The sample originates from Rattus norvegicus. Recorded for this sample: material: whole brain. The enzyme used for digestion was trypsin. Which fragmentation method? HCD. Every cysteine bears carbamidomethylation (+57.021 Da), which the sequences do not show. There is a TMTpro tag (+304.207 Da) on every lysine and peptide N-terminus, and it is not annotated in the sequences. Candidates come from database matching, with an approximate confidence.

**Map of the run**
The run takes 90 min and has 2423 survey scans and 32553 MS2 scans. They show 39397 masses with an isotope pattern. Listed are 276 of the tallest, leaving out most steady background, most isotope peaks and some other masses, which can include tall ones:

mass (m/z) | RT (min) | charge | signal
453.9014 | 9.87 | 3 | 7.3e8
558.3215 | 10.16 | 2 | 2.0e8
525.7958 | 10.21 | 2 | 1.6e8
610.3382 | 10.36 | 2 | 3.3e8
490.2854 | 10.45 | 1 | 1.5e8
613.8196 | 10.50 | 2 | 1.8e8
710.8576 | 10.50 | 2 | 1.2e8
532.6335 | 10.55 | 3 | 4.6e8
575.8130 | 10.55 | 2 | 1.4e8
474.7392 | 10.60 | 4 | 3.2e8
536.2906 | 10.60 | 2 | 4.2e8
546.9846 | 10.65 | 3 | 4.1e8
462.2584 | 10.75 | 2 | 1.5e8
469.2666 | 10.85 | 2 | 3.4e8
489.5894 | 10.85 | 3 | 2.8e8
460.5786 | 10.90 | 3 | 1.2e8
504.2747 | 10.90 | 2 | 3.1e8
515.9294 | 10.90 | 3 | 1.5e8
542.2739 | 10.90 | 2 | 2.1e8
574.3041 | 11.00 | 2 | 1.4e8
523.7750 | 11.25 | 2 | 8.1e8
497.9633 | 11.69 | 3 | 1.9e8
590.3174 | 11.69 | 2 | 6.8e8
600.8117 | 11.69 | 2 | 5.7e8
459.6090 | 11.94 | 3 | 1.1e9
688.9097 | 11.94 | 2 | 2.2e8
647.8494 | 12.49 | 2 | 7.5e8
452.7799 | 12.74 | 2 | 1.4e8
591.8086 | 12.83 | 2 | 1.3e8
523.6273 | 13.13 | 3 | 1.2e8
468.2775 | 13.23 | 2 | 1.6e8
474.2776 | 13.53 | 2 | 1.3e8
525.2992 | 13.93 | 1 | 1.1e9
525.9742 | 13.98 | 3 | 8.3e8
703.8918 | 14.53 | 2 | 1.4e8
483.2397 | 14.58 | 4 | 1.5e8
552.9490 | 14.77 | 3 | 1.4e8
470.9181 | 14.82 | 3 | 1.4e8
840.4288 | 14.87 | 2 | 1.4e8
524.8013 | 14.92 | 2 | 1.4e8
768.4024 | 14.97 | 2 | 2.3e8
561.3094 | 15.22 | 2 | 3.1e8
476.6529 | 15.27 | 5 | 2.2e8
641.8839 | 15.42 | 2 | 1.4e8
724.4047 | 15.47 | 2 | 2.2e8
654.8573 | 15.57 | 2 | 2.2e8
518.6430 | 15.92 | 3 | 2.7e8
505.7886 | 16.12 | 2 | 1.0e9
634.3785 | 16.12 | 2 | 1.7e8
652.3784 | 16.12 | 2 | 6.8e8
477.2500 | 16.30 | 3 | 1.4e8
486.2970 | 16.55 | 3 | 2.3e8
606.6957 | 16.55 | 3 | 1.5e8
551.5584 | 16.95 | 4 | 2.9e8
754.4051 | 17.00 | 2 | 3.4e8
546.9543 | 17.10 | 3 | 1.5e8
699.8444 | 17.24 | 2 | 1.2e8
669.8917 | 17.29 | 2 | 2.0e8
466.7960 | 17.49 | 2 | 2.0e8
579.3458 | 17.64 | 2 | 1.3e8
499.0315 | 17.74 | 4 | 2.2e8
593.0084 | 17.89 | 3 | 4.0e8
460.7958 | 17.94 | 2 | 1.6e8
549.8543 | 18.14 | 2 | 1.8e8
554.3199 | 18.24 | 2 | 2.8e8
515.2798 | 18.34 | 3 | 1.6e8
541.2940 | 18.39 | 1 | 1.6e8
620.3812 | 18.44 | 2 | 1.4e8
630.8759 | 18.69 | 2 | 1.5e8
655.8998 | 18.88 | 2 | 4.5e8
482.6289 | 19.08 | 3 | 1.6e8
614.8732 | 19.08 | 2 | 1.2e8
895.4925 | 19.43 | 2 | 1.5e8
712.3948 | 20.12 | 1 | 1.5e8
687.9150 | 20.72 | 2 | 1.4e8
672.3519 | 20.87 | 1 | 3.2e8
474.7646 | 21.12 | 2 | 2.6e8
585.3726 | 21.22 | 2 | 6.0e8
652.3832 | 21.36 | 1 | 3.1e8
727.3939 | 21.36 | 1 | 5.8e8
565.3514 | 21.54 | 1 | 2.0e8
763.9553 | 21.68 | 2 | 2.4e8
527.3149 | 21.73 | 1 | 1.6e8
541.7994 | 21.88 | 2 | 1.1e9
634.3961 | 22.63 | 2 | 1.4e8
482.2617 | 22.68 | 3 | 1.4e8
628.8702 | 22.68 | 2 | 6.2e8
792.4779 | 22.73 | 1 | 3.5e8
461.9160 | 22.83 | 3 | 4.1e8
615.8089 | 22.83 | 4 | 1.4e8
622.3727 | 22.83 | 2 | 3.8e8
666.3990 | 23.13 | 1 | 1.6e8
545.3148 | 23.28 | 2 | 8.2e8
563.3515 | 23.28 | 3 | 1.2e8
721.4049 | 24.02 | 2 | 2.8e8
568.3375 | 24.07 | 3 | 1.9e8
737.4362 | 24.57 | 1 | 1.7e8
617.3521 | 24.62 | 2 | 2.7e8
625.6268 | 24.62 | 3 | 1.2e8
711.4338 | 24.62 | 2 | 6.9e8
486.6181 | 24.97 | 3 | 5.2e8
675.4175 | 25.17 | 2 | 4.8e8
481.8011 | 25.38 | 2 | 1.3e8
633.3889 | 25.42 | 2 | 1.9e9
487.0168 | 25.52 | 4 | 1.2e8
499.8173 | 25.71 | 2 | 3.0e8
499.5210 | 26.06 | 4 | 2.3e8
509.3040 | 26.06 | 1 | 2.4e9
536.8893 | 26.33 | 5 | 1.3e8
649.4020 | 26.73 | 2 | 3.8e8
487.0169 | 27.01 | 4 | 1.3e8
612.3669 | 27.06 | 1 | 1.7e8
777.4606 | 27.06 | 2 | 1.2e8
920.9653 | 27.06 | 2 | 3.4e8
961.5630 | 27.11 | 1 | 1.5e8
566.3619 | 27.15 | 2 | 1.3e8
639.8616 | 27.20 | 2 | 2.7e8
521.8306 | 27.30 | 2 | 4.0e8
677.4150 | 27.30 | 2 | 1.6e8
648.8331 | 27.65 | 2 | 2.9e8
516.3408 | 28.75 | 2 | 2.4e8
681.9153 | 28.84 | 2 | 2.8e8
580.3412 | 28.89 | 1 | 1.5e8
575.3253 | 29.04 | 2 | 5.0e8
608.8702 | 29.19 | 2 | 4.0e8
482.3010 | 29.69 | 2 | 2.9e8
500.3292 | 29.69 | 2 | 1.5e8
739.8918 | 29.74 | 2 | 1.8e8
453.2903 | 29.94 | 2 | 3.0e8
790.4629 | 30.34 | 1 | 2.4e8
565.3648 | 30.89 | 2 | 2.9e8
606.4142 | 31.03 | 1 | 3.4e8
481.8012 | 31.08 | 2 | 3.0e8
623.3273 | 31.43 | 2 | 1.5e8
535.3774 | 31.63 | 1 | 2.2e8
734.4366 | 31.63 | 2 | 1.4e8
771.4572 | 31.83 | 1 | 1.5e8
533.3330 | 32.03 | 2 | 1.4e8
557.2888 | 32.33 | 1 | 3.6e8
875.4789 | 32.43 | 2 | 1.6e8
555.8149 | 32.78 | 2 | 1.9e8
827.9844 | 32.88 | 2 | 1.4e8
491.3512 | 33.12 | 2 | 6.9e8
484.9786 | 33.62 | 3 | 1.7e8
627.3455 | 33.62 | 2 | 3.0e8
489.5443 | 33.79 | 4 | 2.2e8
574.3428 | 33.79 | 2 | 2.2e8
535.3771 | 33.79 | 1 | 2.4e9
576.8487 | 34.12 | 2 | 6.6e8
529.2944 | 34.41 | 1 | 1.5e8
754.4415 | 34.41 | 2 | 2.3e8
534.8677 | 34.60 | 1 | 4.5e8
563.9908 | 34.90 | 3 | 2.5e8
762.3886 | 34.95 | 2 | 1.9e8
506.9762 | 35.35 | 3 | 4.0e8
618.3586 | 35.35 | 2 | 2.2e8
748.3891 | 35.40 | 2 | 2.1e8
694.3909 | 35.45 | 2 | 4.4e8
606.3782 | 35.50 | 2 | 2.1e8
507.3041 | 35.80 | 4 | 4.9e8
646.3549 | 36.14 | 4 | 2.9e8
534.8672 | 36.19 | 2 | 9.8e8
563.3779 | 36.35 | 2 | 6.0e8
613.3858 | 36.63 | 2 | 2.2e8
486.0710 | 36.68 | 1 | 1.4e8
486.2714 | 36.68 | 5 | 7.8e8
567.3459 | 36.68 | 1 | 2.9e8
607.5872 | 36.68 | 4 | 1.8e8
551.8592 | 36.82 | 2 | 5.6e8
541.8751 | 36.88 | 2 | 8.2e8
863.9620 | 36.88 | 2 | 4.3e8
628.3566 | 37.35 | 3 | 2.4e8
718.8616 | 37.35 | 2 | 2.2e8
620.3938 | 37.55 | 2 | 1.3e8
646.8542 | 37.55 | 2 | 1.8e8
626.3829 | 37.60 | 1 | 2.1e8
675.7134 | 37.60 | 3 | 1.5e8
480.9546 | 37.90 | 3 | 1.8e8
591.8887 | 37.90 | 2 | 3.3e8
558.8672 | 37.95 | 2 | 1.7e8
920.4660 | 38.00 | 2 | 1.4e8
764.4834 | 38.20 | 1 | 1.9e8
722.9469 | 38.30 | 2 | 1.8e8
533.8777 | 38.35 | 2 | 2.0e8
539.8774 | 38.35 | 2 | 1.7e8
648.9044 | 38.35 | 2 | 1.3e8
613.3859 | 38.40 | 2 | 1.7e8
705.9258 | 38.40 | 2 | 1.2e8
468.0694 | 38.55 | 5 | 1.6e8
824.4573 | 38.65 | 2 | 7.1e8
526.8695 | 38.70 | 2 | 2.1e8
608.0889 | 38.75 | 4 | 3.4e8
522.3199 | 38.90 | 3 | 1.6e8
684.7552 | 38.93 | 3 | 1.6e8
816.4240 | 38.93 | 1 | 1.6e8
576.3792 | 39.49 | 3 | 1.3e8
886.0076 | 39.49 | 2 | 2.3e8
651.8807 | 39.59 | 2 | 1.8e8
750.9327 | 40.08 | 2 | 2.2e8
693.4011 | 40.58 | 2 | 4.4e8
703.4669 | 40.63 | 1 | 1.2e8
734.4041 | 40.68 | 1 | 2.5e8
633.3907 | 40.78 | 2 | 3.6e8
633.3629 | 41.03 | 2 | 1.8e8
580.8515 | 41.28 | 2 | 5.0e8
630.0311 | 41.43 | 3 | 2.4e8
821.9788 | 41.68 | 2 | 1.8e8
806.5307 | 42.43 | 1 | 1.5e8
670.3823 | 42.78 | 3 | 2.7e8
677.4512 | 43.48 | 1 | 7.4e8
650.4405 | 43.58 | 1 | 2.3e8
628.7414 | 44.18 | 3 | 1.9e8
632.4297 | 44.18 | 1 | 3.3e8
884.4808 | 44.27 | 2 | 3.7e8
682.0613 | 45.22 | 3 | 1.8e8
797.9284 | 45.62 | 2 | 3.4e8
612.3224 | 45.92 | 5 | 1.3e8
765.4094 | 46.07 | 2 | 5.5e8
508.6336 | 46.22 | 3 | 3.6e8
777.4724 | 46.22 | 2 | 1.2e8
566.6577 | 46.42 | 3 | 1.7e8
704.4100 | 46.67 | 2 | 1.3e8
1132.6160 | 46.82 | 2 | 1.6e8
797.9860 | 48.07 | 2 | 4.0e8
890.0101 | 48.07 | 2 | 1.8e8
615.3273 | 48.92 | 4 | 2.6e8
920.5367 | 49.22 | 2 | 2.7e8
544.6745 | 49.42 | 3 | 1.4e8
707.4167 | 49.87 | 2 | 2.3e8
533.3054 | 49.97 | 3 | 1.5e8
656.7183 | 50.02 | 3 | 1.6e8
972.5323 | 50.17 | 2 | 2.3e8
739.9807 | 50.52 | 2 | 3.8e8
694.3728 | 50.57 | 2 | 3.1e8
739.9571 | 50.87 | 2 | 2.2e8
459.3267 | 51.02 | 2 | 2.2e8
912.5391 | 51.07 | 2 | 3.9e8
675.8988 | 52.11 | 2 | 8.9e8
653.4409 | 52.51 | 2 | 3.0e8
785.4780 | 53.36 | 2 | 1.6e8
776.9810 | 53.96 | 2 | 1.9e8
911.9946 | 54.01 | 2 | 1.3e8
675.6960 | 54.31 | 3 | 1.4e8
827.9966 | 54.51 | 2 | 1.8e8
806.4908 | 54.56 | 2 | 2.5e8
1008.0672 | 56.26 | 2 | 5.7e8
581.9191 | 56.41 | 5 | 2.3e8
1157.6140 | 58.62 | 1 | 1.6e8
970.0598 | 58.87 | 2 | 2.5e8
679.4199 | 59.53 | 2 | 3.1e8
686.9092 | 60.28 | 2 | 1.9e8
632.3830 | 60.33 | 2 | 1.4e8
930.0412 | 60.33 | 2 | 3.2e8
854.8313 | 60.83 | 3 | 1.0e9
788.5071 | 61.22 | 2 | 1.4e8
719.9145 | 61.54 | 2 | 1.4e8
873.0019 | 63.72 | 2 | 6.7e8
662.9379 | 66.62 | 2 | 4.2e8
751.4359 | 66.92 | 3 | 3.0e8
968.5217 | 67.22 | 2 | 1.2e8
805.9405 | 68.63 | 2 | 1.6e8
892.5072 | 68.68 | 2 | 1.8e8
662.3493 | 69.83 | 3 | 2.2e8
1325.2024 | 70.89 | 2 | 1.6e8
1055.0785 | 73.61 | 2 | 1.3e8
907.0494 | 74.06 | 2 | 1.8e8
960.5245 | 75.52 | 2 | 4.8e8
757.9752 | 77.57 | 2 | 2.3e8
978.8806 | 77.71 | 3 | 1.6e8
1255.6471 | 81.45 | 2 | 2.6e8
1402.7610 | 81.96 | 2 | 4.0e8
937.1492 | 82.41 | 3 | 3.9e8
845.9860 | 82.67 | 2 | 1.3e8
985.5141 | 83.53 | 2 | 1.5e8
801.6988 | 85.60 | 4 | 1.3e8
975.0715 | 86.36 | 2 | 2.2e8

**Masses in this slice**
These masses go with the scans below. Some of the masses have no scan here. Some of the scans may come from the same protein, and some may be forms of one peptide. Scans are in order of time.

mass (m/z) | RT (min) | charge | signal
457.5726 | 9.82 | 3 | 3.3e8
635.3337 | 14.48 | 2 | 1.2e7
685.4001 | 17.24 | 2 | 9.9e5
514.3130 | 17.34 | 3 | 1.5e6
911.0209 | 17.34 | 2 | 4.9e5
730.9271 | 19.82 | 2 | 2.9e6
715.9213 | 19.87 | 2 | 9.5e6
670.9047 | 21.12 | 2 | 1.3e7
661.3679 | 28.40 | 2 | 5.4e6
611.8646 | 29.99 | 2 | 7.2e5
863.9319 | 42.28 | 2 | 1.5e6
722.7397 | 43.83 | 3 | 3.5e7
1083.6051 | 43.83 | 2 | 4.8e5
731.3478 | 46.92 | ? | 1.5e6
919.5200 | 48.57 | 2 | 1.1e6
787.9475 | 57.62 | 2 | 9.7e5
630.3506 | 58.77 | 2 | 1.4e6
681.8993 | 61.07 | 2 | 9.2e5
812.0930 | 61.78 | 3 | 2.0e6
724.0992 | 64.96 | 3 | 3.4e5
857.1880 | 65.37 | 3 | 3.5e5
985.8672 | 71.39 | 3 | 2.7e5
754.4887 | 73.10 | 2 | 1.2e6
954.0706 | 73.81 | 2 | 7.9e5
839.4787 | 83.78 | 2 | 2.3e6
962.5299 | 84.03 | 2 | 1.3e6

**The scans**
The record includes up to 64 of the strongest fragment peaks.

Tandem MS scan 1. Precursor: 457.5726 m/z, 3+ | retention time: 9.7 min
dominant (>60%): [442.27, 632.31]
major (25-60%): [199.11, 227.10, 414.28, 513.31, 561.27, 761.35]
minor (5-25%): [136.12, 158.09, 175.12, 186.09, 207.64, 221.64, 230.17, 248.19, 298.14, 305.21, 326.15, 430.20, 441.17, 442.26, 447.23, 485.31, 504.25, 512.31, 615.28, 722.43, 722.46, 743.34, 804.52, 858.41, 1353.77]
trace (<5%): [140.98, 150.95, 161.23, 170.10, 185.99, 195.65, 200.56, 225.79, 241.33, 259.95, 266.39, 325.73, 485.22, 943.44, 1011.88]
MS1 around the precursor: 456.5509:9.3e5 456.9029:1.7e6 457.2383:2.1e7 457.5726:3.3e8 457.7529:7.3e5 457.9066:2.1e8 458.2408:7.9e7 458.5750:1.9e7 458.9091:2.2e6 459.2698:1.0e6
Fragment matches: 175.12 y1, 447.23 y4, 504.25 y5, 561.27 y6, 632.31 y7, 761.35 y8, 858.41 y9, 442.27 b1, 221.64 b1^2, 513.31 b2, 158.09 y1-NH3, 430.20 y4-NH3, 615.28 y7-NH3, 743.34 y8-H2O, 414.28 a1, 485.31 a2, 186.09 internal GQ, 199.11 internal PE-CO, 227.10 internal PE, 298.14 internal APE, 305.21 tag ion
Match: HAPEAGGSGQR (confidence 0.99)

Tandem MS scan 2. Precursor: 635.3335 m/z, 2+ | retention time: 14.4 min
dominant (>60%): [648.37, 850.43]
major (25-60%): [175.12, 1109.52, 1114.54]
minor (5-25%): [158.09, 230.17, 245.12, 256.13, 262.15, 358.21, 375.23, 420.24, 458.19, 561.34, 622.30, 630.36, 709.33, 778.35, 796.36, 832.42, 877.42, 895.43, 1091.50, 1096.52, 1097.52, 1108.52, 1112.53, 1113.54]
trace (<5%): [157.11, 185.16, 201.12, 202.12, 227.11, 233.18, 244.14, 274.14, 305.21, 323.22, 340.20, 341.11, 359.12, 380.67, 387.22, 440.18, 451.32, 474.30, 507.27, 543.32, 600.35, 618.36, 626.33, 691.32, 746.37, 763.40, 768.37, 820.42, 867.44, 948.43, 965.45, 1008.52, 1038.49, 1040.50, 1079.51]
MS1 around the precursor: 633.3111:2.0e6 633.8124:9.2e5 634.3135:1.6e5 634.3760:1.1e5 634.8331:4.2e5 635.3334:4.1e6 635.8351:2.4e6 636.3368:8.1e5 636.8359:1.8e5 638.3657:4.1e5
Fragment matches: 175.12 y1, 262.15 y2, 375.23 y3, 474.30 y4, 561.34 y5, 648.37 y6, 763.40 y7, 850.43 y8, 420.24 b1, 507.27 b2, 622.30 b3, 709.33 b4, 796.36 b5, 895.43 b6, 1008.52 b7, 157.11 y1-H2O, 158.09 y1-NH3, 244.14 y2-H2O, 245.12 y2-NH3, 358.21 y3-NH3, 543.32 y5-H2O, 630.36 y6-H2O, 746.37 y7-NH3, 832.42 y8-H2O, 691.32 b4-H2O, 778.35 b5-H2O, 877.42 b6-H2O, 768.37 a5, 867.44 a6, 626.33 p-H2O^2, 201.12 internal LS, 256.13 internal SSV-H2O, 274.14 internal SSV, 387.22 internal SSVL, 305.21 tag ion
Match: DSDSSVLSR (confidence 0.99)

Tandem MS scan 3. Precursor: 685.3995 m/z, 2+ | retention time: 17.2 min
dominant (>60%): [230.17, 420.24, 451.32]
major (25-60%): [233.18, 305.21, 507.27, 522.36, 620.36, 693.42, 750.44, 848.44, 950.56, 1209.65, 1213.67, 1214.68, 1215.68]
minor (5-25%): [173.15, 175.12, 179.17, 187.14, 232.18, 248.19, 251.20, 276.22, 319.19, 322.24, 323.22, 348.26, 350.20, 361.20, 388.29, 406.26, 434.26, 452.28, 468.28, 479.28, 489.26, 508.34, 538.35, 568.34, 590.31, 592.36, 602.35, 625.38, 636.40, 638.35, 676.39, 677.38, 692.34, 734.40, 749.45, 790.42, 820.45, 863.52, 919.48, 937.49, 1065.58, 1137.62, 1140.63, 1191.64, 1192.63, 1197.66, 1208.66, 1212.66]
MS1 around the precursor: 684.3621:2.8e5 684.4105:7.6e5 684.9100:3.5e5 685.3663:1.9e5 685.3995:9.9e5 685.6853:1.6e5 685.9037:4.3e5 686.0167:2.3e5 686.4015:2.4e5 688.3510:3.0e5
Fragment matches: 451.32 y1, 522.36 y2, 636.40 y3, 693.42 y4, 750.44 y5, 863.52 y6, 950.56 y7, 420.24 b1, 507.27 b2, 620.36 b3, 677.38 b4, 734.40 b5, 848.44 b6, 919.48 b7, 489.26 b2-H2O, 602.35 b3-H2O, 479.28 a2, 592.36 a3, 820.45 a6, 676.39 p-H2O^2, 305.21 tag ion
Match: DSLGGNAK (confidence 0.99)

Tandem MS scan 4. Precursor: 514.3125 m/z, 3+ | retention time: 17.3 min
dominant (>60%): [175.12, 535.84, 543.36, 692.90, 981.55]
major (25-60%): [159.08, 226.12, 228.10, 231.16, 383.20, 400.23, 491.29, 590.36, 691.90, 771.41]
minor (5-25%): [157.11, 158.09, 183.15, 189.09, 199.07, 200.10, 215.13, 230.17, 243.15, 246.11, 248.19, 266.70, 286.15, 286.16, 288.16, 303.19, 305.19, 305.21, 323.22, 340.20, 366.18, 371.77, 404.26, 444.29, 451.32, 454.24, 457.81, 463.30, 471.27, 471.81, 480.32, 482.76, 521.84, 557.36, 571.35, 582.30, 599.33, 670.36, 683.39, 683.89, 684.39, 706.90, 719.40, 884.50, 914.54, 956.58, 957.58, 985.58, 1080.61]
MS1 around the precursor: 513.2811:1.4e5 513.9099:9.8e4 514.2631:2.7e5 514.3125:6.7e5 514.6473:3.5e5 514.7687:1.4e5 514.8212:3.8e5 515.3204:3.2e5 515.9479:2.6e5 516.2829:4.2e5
Fragment matches: 175.12 y1, 400.23 y3, 471.27 y4, 599.33 y5, 670.36 y6, 771.41 y7, 884.50 y8, 981.55 y9, 1080.61 y10, 231.16 b1^2, 471.81 b6^2, 535.84 b7^2, 571.35 b8^2, 157.11 y1-H2O, 158.09 y1-NH3, 286.15 y2-NH3, 383.20 y3-NH3, 454.24 y4-NH3, 582.30 y5-NH3, 543.36 b2-NH3, 463.30 b6-NH3^2, 200.10 internal AQ, 226.12 internal PQ, 305.21 tag ion
Match: RVPLTAQAPQR (confidence 0.99)

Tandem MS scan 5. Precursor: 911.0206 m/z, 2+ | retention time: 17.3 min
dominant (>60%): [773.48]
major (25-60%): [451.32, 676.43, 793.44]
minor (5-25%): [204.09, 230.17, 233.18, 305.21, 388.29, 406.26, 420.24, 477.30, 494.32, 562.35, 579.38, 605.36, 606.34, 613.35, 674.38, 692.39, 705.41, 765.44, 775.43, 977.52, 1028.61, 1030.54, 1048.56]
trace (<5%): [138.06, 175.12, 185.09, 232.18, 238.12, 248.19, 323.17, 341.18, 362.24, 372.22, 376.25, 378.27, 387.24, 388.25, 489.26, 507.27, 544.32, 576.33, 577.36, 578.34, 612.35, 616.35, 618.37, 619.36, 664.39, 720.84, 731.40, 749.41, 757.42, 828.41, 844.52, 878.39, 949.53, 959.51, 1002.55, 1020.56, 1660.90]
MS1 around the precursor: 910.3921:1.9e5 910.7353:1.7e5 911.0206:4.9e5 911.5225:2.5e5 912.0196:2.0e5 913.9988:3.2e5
Fragment matches: 451.32 y1, 579.38 y2, 676.43 y3, 773.48 y4, 844.52 y5, 1028.61 y7, 406.26 b1, 477.30 b2, 605.36 b3, 692.39 b4, 793.44 b5, 977.52 b7, 1048.56 b8, 562.35 y2-NH3, 674.38 b4-H2O, 775.43 b5-H2O, 959.51 b7-H2O, 1030.54 b8-H2O, 378.27 a1, 577.36 a3, 664.39 a4, 765.44 a5, 949.53 a7, 1020.56 a8, 185.09 internal PS, 323.17 internal PPQ, 305.21 tag ion
Match: TAQSTPSAPPQK (confidence 0.99)

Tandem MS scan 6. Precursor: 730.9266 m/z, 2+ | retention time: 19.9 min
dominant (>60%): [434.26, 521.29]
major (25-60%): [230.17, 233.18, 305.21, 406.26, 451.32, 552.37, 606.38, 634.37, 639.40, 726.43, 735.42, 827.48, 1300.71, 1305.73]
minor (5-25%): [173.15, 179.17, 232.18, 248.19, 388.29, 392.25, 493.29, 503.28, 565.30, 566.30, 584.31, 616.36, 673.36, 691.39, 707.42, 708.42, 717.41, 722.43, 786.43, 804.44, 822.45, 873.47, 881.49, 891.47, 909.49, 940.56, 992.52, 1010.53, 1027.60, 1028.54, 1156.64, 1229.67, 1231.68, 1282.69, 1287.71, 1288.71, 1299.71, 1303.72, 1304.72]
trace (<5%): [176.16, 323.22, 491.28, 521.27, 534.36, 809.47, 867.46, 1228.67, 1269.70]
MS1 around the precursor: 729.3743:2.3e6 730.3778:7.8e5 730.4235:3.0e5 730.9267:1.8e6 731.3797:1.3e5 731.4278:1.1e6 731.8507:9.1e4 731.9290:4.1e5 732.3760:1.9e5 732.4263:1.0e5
Fragment matches: 451.32 y1, 552.37 y2, 639.40 y3, 726.43 y4, 827.48 y5, 940.56 y6, 1027.60 y7, 434.26 b1, 521.29 b2, 634.37 b3, 735.42 b4, 822.45 b5, 909.49 b6, 1010.53 b7, 534.36 y2-H2O, 708.42 y4-H2O, 809.47 y5-H2O, 503.28 b2-H2O, 616.36 b3-H2O, 717.41 b4-H2O, 804.44 b5-H2O, 891.47 b6-H2O, 992.52 b7-H2O, 406.26 a1, 493.29 a2, 606.38 a3, 707.42 a4, 881.49 a6, 305.21 tag ion
Match: ESITSSTK (confidence 0.99)

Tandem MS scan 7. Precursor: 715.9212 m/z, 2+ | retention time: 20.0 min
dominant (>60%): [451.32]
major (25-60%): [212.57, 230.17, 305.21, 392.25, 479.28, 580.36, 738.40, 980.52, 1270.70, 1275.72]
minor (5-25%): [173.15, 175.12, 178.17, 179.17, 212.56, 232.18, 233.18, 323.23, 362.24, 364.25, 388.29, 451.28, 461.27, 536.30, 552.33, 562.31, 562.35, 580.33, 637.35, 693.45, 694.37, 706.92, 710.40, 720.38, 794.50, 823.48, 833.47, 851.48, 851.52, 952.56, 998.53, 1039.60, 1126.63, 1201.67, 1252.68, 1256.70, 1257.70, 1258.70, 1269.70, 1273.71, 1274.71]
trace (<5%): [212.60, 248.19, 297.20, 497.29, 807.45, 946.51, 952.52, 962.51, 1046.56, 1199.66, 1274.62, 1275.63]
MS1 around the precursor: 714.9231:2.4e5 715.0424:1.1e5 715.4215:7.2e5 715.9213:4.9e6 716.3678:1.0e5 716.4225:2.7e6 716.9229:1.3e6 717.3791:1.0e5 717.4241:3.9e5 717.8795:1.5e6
Fragment matches: 451.32 y1, 580.36 y2, 693.45 y3, 794.50 y4, 851.52 y5, 952.56 y6, 1039.60 y7, 392.25 b1, 479.28 b2, 580.33 b3, 637.35 b4, 738.40 b5, 851.48 b6, 980.52 b7, 562.35 y2-H2O, 461.27 b2-H2O, 562.31 b3-H2O, 720.38 b5-H2O, 833.47 b6-H2O, 962.51 b7-H2O, 364.25 a1, 451.28 a2, 552.33 a3, 710.40 a5, 823.48 a6, 706.92 p-H2O^2, 305.21 tag ion
Match: SSTGTLEK (confidence 0.99)

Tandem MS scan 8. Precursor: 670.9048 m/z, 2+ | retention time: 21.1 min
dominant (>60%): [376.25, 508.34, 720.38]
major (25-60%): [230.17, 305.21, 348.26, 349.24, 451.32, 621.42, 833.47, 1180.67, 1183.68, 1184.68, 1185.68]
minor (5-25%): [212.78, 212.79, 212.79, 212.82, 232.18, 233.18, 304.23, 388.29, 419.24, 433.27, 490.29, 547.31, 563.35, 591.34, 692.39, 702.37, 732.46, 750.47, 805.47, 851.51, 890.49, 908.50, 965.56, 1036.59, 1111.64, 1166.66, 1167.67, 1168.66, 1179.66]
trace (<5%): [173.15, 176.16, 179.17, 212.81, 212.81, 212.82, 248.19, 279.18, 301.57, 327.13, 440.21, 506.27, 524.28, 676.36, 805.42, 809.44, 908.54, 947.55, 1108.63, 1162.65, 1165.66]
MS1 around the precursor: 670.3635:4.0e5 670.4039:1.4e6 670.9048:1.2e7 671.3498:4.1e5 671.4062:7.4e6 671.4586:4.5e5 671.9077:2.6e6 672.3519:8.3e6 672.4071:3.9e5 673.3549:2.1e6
Fragment matches: 451.32 y1, 508.34 y2, 621.42 y3, 750.47 y4, 851.51 y5, 908.54 y6, 965.56 y7, 376.25 b1, 433.27 b2, 490.29 b3, 591.34 b4, 720.38 b5, 833.47 b6, 890.49 b7, 732.46 y4-H2O, 947.55 y7-H2O, 702.37 b5-H2O, 348.26 a1, 563.35 a4, 692.39 a5, 805.47 a6, 305.21 tag ion
Match: AGGTEIGK (confidence 0.99)

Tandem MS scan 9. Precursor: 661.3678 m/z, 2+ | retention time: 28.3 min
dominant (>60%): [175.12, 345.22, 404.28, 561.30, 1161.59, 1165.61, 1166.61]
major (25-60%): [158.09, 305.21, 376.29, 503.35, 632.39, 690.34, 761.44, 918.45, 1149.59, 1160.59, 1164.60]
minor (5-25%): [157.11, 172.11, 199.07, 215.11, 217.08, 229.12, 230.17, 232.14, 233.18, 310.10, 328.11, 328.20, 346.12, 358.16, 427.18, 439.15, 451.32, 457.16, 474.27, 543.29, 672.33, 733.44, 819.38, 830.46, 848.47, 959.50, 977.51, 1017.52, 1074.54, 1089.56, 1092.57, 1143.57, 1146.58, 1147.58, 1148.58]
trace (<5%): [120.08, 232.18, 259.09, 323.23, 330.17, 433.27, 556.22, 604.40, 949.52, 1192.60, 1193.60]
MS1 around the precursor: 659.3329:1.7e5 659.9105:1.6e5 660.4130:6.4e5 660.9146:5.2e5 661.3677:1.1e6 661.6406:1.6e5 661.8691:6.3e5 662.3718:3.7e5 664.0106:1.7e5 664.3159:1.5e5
Fragment matches: 175.12 y1, 232.14 y2, 345.22 y3, 474.27 y4, 561.30 y5, 690.34 y6, 819.38 y7, 918.45 y8, 404.28 b1, 503.35 b2, 632.39 b3, 761.44 b4, 848.47 b5, 977.51 b6, 157.11 y1-H2O, 158.09 y1-NH3, 215.11 y2-NH3, 328.20 y3-NH3, 543.29 y5-H2O, 672.33 y6-H2O, 830.46 b5-H2O, 959.50 b6-H2O, 376.29 a1, 604.40 a3, 733.44 a4, 949.52 a6, 199.07 internal ES-H2O, 217.08 internal ES, 229.12 internal VE, 259.09 internal EE, 328.11 internal EES-H2O, 330.17 internal SEL, 346.12 internal EES, 358.16 internal VEE, 305.21 tag ion
Match: VVEESELGR (confidence 0.99)

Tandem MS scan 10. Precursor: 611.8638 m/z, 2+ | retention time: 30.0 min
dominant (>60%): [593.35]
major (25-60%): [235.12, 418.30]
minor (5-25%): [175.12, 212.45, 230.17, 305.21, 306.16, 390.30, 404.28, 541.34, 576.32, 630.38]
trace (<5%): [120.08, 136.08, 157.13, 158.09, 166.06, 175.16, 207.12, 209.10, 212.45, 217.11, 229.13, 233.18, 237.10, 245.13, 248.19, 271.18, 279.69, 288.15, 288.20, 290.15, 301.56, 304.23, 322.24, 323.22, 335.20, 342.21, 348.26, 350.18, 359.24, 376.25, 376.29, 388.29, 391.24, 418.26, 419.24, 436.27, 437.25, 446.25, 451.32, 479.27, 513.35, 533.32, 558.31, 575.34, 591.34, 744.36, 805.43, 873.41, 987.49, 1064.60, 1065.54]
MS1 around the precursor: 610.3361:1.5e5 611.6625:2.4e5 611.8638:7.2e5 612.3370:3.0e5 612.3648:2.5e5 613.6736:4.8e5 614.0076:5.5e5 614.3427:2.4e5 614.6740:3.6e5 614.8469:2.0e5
Fragment matches: 175.12 y1, 288.20 y2, 359.24 y3, 593.35 y5, 805.43 y7, 418.30 b1, 630.38 b3, 158.09 y1-NH3, 271.18 y2-NH3, 342.21 y3-NH3, 479.27 y4-NH3, 576.32 y5-NH3, 390.30 a1, 207.12 internal PH-CO, 209.10 internal HA, 235.12 internal PH, 306.16 internal PHA, 419.24 internal PHAL, 305.21 tag ion
Match: IPDPHALR (confidence 0.75)

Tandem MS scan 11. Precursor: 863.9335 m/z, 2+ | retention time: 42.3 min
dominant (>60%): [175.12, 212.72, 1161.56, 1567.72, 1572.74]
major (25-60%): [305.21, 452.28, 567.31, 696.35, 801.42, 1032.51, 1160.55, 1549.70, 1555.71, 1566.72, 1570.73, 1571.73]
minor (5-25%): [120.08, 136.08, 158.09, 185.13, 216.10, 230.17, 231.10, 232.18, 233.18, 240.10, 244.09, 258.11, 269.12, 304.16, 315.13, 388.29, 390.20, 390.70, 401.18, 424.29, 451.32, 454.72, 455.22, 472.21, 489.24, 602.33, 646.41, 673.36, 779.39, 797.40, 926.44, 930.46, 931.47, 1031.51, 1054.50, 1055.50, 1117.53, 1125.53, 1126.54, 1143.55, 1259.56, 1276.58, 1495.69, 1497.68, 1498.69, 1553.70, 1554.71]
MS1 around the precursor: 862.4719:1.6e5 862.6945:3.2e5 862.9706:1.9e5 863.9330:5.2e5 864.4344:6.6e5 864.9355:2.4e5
Fragment matches: 175.12 y1, 304.16 y2, 489.24 y4, 602.33 y5, 673.36 y6, 801.42 y7, 930.46 y8, 1031.51 y9, 1160.55 y10, 452.28 b1, 567.31 b2, 696.35 b3, 797.40 b4, 926.44 b5, 1054.50 b6, 1125.53 b7, 158.09 y1-NH3, 401.18 y3-NH3, 472.21 y4-NH3, 779.39 b4-H2O, 424.29 a1, 315.13 internal ANE, 120.08 immonium F, 305.21 tag ion, 1055.50 b6+i
Match: FDETEQALANER (confidence 0.99)

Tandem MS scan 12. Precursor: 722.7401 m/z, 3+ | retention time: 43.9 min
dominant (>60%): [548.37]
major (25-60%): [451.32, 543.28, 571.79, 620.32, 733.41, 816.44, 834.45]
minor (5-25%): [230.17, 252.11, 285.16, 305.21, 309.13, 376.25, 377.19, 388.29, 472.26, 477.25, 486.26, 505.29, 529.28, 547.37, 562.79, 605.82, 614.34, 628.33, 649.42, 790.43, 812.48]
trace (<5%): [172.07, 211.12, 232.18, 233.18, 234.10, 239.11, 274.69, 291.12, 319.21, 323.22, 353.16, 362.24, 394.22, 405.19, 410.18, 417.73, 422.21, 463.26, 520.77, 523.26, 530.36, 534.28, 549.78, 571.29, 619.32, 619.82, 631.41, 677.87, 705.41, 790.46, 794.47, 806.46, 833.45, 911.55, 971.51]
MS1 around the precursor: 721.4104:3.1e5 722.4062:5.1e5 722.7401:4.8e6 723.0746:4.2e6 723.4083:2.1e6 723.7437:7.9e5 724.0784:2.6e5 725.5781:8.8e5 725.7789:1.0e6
Fragment matches: 451.32 y1, 548.37 y2, 274.69 y2^2, 649.42 y3, 812.48 y4, 911.55 y5, 376.25 b1, 505.29 b2, 620.32 b3, 733.41 b4, 834.45 b5, 971.51 b6, 486.26 b6^2, 543.28 b7^2, 571.79 b8^2, 628.33 b9^2, 677.87 b10^2, 530.36 y2-H2O, 631.41 y3-H2O, 794.47 y4-H2O, 816.44 b5-H2O, 477.25 b6-H2O^2, 534.28 b7-H2O^2, 562.79 b8-H2O^2, 619.82 b9-NH3^2, 705.41 a4, 806.46 a5, 172.07 internal NG, 211.12 internal TH-CO, 239.11 internal TH, 252.11 internal HN, 285.16 internal NGI, 309.13 internal HNG, 353.16 internal THN, 410.18 internal THNG, 422.21 internal HNGI, 305.21 tag ion
Match: AEDITHNGIVYTPK (confidence 0.99)

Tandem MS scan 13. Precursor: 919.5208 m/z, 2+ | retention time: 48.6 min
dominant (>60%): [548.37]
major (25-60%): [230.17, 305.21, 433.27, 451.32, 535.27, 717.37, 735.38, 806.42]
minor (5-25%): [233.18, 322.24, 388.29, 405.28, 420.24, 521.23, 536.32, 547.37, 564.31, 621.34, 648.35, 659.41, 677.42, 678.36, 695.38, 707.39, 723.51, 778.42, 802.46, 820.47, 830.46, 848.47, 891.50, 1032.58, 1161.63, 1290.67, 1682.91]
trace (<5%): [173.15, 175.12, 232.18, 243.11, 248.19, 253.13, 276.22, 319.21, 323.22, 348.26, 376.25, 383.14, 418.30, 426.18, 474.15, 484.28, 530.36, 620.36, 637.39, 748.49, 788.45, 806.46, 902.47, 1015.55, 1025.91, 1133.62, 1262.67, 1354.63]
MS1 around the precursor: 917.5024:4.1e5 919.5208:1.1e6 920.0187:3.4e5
Fragment matches: 451.32 y1, 548.37 y2, 677.42 y3, 806.46 y4, 433.27 b1, 564.31 b2, 621.34 b3, 678.36 b4, 806.42 b5, 1032.58 b7, 1161.63 b8, 1290.67 b9, 530.36 y2-H2O, 659.41 y3-H2O, 788.45 y4-H2O, 902.47 b6-NH3, 1015.55 b7-NH3, 405.28 a1, 536.32 a2, 778.42 a5, 1133.62 a8, 1262.67 a9, 243.11 internal GGQ, 484.28 internal QLLE, 305.21 tag ion
Match: QMGGQLLEEPK (confidence 0.99)

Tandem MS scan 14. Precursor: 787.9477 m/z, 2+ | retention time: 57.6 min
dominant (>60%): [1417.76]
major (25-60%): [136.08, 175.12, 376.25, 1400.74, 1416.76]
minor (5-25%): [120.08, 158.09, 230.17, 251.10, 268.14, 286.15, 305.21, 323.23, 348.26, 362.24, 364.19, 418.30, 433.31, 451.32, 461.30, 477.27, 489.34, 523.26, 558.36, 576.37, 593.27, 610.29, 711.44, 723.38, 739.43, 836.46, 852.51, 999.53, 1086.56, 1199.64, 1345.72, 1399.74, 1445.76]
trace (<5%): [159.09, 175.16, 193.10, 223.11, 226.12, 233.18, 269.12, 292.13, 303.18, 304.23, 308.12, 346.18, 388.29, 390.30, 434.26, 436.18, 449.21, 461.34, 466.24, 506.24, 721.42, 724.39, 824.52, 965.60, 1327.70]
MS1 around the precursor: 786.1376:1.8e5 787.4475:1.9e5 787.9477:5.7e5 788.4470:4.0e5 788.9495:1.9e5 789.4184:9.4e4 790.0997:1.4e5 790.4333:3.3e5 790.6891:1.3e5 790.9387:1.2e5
Fragment matches: 175.12 y1, 303.18 y2, 466.24 y3, 523.26 y4, 610.29 y5, 723.38 y6, 836.46 y7, 999.53 y8, 1086.56 y9, 1199.64 y10, 376.25 b1, 489.34 b2, 576.37 b3, 739.43 b4, 852.51 b5, 965.60 b6, 158.09 y1-NH3, 286.15 y2-NH3, 449.21 y3-NH3, 506.24 y4-NH3, 593.27 y5-NH3, 558.36 b3-H2O, 721.42 b4-H2O, 348.26 a1, 461.34 a2, 711.44 a4, 824.52 a5, 223.11 internal SY-CO, 251.10 internal SY, 292.13 internal YQ, 308.12 internal SGY, 346.18 internal ISY-H2O, 364.19 internal ISY, 436.18 internal SGYQ, 477.27 internal ISYL, 136.08 immonium Y, 305.21 tag ion
Match: AISYLISGYQR (confidence 0.99)

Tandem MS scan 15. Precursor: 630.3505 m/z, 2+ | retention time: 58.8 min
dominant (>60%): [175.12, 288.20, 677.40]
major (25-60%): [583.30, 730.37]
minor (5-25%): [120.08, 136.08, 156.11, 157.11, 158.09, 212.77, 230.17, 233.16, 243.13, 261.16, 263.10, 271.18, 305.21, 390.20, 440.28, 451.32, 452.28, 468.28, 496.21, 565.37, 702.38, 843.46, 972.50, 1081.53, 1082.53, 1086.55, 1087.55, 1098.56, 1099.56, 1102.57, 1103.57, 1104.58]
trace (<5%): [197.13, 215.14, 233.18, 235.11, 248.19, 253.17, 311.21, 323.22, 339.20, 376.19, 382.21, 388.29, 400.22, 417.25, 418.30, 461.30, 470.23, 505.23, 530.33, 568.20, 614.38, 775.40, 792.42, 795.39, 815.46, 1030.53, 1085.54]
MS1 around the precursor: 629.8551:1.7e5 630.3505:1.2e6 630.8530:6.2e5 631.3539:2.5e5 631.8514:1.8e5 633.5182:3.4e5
Fragment matches: 175.12 y1, 288.20 y2, 417.25 y3, 530.33 y4, 677.40 y5, 339.20 y5^2, 792.42 y6, 468.28 b1, 583.30 b2, 730.37 b3, 843.46 b4, 972.50 b5, 157.11 y1-H2O, 158.09 y1-NH3, 271.18 y2-NH3, 400.22 y3-NH3, 775.40 y6-NH3, 440.28 a1, 702.38 a3, 815.46 a4, 215.14 internal IE-CO, 233.16 internal FI-CO, 235.11 internal DF-CO, 243.13 internal IE, 261.16 internal FI, 263.10 internal DF, 376.19 internal DFI, 390.20 internal FIE, 505.23 internal DFIE, 120.08 immonium F, 136.08 immonium Y, 305.21 tag ion
Match: YDFIEIR (confidence 0.90)

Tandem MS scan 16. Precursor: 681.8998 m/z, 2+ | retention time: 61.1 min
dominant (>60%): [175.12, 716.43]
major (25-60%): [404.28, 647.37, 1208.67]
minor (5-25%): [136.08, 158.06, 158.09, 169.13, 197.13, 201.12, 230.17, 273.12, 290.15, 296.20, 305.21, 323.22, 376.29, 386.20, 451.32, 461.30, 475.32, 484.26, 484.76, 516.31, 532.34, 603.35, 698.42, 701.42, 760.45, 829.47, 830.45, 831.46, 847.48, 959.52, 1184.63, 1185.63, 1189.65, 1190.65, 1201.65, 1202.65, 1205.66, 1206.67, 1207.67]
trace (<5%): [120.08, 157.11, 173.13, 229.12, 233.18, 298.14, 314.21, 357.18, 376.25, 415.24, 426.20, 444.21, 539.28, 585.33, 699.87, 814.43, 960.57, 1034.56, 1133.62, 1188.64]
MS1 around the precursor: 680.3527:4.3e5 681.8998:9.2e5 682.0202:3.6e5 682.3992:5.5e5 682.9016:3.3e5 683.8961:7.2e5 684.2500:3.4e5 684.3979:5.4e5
Fragment matches: 175.12 y1, 290.15 y2, 516.31 y4, 603.35 y5, 716.43 y6, 831.46 y7, 959.52 y9, 404.28 b1, 461.30 b2, 532.34 b3, 647.37 b4, 760.45 b5, 847.48 b6, 960.57 b7, 157.11 y1-H2O, 158.09 y1-NH3, 273.12 y2-NH3, 386.20 y3-NH3, 585.33 y5-H2O, 698.42 y6-H2O, 814.43 y7-NH3, 829.47 b6-H2O, 376.29 a1, 173.13 internal LS-CO, 201.12 internal LS, 229.12 internal DL, 296.20 internal LSL-H2O, 314.21 internal LSL, 357.18 internal GADL, 305.21 tag ion
Match: VGADLSLLDR (confidence 0.99)

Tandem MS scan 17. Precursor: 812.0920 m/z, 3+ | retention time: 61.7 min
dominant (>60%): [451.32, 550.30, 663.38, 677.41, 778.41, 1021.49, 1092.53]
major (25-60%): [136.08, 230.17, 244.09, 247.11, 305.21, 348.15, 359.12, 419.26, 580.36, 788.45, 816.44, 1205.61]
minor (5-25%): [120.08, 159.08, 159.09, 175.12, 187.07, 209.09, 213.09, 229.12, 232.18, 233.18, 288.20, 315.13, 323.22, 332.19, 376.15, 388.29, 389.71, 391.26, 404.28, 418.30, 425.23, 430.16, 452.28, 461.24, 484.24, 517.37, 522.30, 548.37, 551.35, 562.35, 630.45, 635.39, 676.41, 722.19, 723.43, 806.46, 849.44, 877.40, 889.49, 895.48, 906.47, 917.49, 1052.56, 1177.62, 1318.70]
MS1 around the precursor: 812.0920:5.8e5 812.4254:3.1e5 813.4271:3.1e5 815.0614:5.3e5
Fragment matches: 451.32 y1, 580.36 y2, 677.41 y3, 806.46 y4, 419.26 b1, 550.30 b2, 663.38 b3, 778.41 b4, 849.44 b5, 906.47 b6, 1021.49 b7, 1092.53 b8, 1205.61 b9, 1318.70 b10, 562.35 y2-H2O, 788.45 y4-H2O, 889.49 y5-CH4SO, 1052.56 y6-CH4SO, 391.26 a1, 522.30 a2, 635.39 a3, 1177.62 a9, 159.08 internal DA-CO, 187.07 internal DA, 229.12 internal ID, 244.09 internal DAG, 315.13 internal AGDA, 359.12 internal DAGD, 136.08 immonium Y, 305.21 tag ion
Match: NMIDAGDALIYM[Oxidation]EPEK (confidence 0.90)

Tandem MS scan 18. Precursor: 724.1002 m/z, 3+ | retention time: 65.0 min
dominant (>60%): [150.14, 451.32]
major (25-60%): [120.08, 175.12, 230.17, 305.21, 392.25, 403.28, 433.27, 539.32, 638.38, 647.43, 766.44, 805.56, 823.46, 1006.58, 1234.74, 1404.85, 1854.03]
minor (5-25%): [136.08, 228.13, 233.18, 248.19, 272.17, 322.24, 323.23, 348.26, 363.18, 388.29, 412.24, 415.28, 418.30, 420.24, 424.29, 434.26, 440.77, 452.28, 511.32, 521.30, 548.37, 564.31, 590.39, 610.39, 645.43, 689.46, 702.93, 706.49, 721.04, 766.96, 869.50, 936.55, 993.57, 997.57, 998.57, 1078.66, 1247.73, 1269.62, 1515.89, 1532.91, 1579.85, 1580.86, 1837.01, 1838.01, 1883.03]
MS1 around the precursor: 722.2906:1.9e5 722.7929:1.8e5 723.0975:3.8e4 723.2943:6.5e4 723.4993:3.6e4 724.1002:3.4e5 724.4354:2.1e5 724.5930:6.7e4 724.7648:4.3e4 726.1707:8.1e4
Fragment matches: 451.32 y1, 706.49 y3, 805.56 y4, 403.28 y4^2, 1078.66 y7, 1234.74 y9, 1404.85 y11, 702.93 y11^2, 1532.91 y12, 766.96 y12^2, 392.25 b1, 539.32 b2, 638.38 b3, 766.44 b4, 823.46 b5, 936.55 b6, 993.57 b7, 590.39 y2-NH3, 689.46 y3-NH3, 452.28 y5-NH3^2, 1515.89 y12-NH3, 521.30 b2-H2O, 511.32 a2, 610.39 a3, 228.13 internal VQ, 120.08 immonium F, 305.21 tag ion
Match: SFVQGLGVASDVVRK (confidence 0.99)

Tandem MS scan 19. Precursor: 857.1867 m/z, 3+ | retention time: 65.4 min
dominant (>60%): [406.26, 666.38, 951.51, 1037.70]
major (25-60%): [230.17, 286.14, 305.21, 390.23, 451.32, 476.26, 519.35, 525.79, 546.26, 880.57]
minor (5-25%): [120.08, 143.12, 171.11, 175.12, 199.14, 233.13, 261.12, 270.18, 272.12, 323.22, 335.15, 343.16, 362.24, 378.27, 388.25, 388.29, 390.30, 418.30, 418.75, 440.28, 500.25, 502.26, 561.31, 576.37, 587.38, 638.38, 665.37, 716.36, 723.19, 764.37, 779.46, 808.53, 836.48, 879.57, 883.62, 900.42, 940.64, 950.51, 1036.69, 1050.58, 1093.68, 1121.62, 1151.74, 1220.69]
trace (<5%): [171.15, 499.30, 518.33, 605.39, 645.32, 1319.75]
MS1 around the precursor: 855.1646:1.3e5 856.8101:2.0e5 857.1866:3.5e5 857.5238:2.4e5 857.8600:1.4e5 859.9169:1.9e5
Fragment matches: 451.32 y1, 883.62 y2, 940.64 y3, 1037.70 y4, 519.35 y4^2, 1151.74 y5, 576.37 y5^2, 406.26 b1, 666.38 b3, 779.46 b4, 836.48 b5, 951.51 b6, 1050.58 b7, 1121.62 b8, 1220.69 b9, 1319.75 b10, 378.27 a1, 638.38 a3, 143.12 internal LG-CO, 171.11 internal LG, 171.15 internal VV-CO, 199.14 internal VV, 233.13 internal PY-CO, 261.12 internal PY, 270.18 internal VAV, 272.12 internal GDV, 286.14 internal LGD, 343.16 internal GDVA, 546.26 internal PYLGD, 587.38 internal PGK, 645.32 internal PYLGDV, 305.21 tag ion
Match: TPYLGDVAVVVNPGKK (confidence 0.99)

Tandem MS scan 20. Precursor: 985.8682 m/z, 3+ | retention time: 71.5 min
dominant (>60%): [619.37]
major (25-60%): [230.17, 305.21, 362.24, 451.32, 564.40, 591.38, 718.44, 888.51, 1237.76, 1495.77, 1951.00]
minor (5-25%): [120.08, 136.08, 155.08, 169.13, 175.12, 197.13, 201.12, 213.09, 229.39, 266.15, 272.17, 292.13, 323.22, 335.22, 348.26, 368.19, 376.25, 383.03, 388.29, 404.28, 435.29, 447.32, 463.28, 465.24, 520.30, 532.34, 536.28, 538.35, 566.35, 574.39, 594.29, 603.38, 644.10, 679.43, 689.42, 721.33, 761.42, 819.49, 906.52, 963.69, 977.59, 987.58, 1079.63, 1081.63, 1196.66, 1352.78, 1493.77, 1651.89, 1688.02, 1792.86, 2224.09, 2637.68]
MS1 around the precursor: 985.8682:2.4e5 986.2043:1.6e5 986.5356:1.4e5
Fragment matches: 451.32 y1, 564.40 y2, 679.43 y3, 1237.76 y8, 1352.78 y9, 1651.89 y12, 1951.00 y15, 362.24 b1, 463.28 b2, 520.30 b3, 619.37 b4, 718.44 b5, 819.49 b6, 906.52 b7, 888.51 b7-H2O, 987.58 b8-H2O, 435.29 a2, 591.38 a4, 169.13 internal VP-CO, 197.13 internal VP, 201.12 internal VT, 213.09 internal PD, 120.08 immonium F, 305.21 tag ion
Match: GTGVVTSVPSDSPDDFAALRDLK (confidence 0.99)

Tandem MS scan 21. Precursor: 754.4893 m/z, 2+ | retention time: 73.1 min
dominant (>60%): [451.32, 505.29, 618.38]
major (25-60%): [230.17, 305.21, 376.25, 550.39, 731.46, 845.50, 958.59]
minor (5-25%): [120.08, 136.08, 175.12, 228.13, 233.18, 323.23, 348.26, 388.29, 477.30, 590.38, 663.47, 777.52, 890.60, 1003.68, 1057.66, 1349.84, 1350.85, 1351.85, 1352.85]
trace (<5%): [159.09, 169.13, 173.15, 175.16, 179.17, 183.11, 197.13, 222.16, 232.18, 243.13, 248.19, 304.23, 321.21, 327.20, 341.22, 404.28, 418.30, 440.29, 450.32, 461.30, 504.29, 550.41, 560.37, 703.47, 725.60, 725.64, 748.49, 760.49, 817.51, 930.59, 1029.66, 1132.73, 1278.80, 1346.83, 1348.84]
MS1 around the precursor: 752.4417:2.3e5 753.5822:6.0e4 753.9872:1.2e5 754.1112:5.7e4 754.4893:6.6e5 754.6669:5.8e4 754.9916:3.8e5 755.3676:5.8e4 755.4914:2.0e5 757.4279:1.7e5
Fragment matches: 451.32 y1, 550.39 y2, 663.47 y3, 777.52 y4, 890.60 y5, 1003.68 y6, 1132.73 y7, 376.25 b1, 505.29 b2, 618.38 b3, 731.46 b4, 845.50 b5, 958.59 b6, 1057.66 b7, 760.49 y4-NH3, 348.26 a1, 477.30 a2, 590.38 a3, 703.47 a4, 817.51 a5, 930.59 a6, 1029.66 a7, 228.13 internal LN, 243.13 internal EI, 327.20 internal NLV, 341.22 internal ILN, 440.29 internal LNLV, 305.21 tag ion
Match: AEILNLVK (confidence 0.99)

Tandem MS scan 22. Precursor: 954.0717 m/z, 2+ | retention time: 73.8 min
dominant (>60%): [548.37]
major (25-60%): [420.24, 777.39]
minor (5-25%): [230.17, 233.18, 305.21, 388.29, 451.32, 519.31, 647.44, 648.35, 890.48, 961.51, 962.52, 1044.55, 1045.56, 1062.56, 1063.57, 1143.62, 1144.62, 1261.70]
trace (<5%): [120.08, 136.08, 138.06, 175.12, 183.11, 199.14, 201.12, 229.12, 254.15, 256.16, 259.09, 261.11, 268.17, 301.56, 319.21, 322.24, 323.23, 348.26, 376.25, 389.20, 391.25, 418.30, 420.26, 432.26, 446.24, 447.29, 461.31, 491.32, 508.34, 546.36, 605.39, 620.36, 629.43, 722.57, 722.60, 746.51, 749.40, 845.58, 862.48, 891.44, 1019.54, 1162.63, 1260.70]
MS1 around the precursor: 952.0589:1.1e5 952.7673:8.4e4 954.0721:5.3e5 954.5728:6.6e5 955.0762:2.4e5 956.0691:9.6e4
Fragment matches: 451.32 y1, 548.37 y2, 647.44 y3, 746.51 y4, 845.58 y5, 420.24 b1, 519.31 b2, 648.35 b3, 777.39 b4, 890.48 b5, 961.51 b6, 1062.56 b7, 1260.70 b9, 629.43 y3-H2O, 1044.55 b7-H2O, 1143.62 b8-H2O, 491.32 a2, 620.36 a3, 749.40 a4, 862.48 a5, 183.11 internal TV-H2O, 199.14 internal VV, 201.12 internal TV, 229.12 internal VE, 259.09 internal EE, 305.21 tag ion, 962.52 b6+i, 1144.62 b8-H2O+i
Match: DVEEIATVVVPK (confidence 0.99)

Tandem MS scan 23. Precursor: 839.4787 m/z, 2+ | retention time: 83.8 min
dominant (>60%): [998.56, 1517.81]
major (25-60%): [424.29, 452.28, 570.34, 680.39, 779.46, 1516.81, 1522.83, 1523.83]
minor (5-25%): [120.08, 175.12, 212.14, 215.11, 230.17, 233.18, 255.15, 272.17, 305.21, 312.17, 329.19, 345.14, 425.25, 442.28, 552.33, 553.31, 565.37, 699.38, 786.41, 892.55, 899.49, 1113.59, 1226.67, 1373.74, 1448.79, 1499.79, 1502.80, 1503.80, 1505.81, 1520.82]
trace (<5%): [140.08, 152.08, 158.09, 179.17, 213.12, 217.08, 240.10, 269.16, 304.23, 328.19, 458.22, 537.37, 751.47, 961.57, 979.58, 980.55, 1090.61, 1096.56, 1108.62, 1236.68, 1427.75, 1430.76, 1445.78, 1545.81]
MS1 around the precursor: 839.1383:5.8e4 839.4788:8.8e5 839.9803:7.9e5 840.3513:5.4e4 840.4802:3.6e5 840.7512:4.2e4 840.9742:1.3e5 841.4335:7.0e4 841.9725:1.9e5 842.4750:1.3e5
Fragment matches: 175.12 y1, 272.17 y2, 329.19 y3, 442.28 y4, 570.34 y5, 699.38 y6, 786.41 y7, 899.49 y8, 998.56 y9, 1113.59 y10, 1226.67 y11, 452.28 b1, 565.37 b2, 680.39 b3, 779.46 b4, 892.55 b5, 979.58 b6, 1108.62 b7, 1236.68 b8, 158.09 y1-NH3, 255.15 y2-NH3, 312.17 y3-NH3, 425.25 y4-NH3, 553.31 y5-NH3, 980.55 y9-H2O, 1096.56 y10-NH3, 961.57 b6-H2O, 1090.61 b7-H2O, 424.29 a1, 537.37 a2, 751.47 a4, 217.08 internal SE, 328.19 internal LDV, 345.14 internal SEQ, 458.22 internal LSEQ, 120.08 immonium F, 305.21 tag ion
Match: FLDVLSEQLGPR (confidence 0.99)

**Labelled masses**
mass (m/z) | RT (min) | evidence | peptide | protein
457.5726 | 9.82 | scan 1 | HAPEAGGSGQR | Akap5
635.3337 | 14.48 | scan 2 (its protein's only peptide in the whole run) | DSDSSVLSR | Tsc22d2 (rests on one peptide)
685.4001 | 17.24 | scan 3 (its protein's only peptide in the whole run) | DSLGGNAK | Kif3c (or a close relative) (rests on one peptide)
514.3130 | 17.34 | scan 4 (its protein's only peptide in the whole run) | RVPLTAQAPQR | Ppm1f (rests on one peptide)
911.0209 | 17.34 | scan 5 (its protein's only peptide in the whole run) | TAQSTPSAPPQK | Ptprf (rests on one peptide)
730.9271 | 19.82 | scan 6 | ESITSSTK | Dmxl1
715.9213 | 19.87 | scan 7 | SSTGTLEK | Gpc1
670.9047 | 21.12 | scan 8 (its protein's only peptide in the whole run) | AGGTEIGK | Zranb2 (rests on one peptide)
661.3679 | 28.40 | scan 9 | VVEESELGR | C9
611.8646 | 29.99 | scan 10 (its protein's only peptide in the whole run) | IPDPHALR (uncertain) | Fahd1, if the peptide is right (rests on one peptide)
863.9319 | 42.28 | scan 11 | FDETEQALANER | Ddx46
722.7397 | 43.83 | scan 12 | AEDITHNGIVYTPK | A1m
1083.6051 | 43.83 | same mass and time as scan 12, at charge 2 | AEDITHNGIVYTPK | A1m
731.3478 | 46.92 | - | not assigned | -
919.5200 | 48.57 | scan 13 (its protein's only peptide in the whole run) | QMGGQLLEEPK | Unc5c (rests on one peptide)
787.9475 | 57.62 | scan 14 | AISYLISGYQR | A1m
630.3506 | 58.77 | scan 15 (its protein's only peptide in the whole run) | YDFIEIR | Nrp2 (rests on one peptide)
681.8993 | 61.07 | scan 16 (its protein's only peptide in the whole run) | VGADLSLLDR | Nfkb1 (rests on one peptide)
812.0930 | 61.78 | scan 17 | NMIDAGDALIYM[Oxidation]EPEK | Lars1
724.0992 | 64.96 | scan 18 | SFVQGLGVASDVVRK | Gpc1
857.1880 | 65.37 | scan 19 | TPYLGDVAVVVNPGKK | Dpysl5
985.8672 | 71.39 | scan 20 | GTGVVTSVPSDSPDDFAALRDLK | Lars1
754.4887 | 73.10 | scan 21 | AEILNLVK | Col6a3
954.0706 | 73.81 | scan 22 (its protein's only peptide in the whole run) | DVEEIATVVVPK | Llph (rests on one peptide)
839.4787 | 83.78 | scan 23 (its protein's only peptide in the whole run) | FLDVLSEQLGPR | Grid2ip (rests on one peptide)
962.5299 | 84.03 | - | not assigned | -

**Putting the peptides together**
- Scans 7 and 18: 2 peptides of Glypican-1 (Gpc1, P35053). These scans cover residues 222-236 and 370-377 of its 558 residues.
- Scans 12 and 14: 2 peptides of Alpha-1-macroglobulin (A1m, Q63041). These scans cover residues 645-658 and 1018-1028 of its 1500 residues.
- Scans 17 and 20: 2 peptides of Leucine--tRNA ligase, cytoplasmic (Lars1, Q5PPJ6). These scans cover residues 387-409 and 499-514 of its 1178 residues.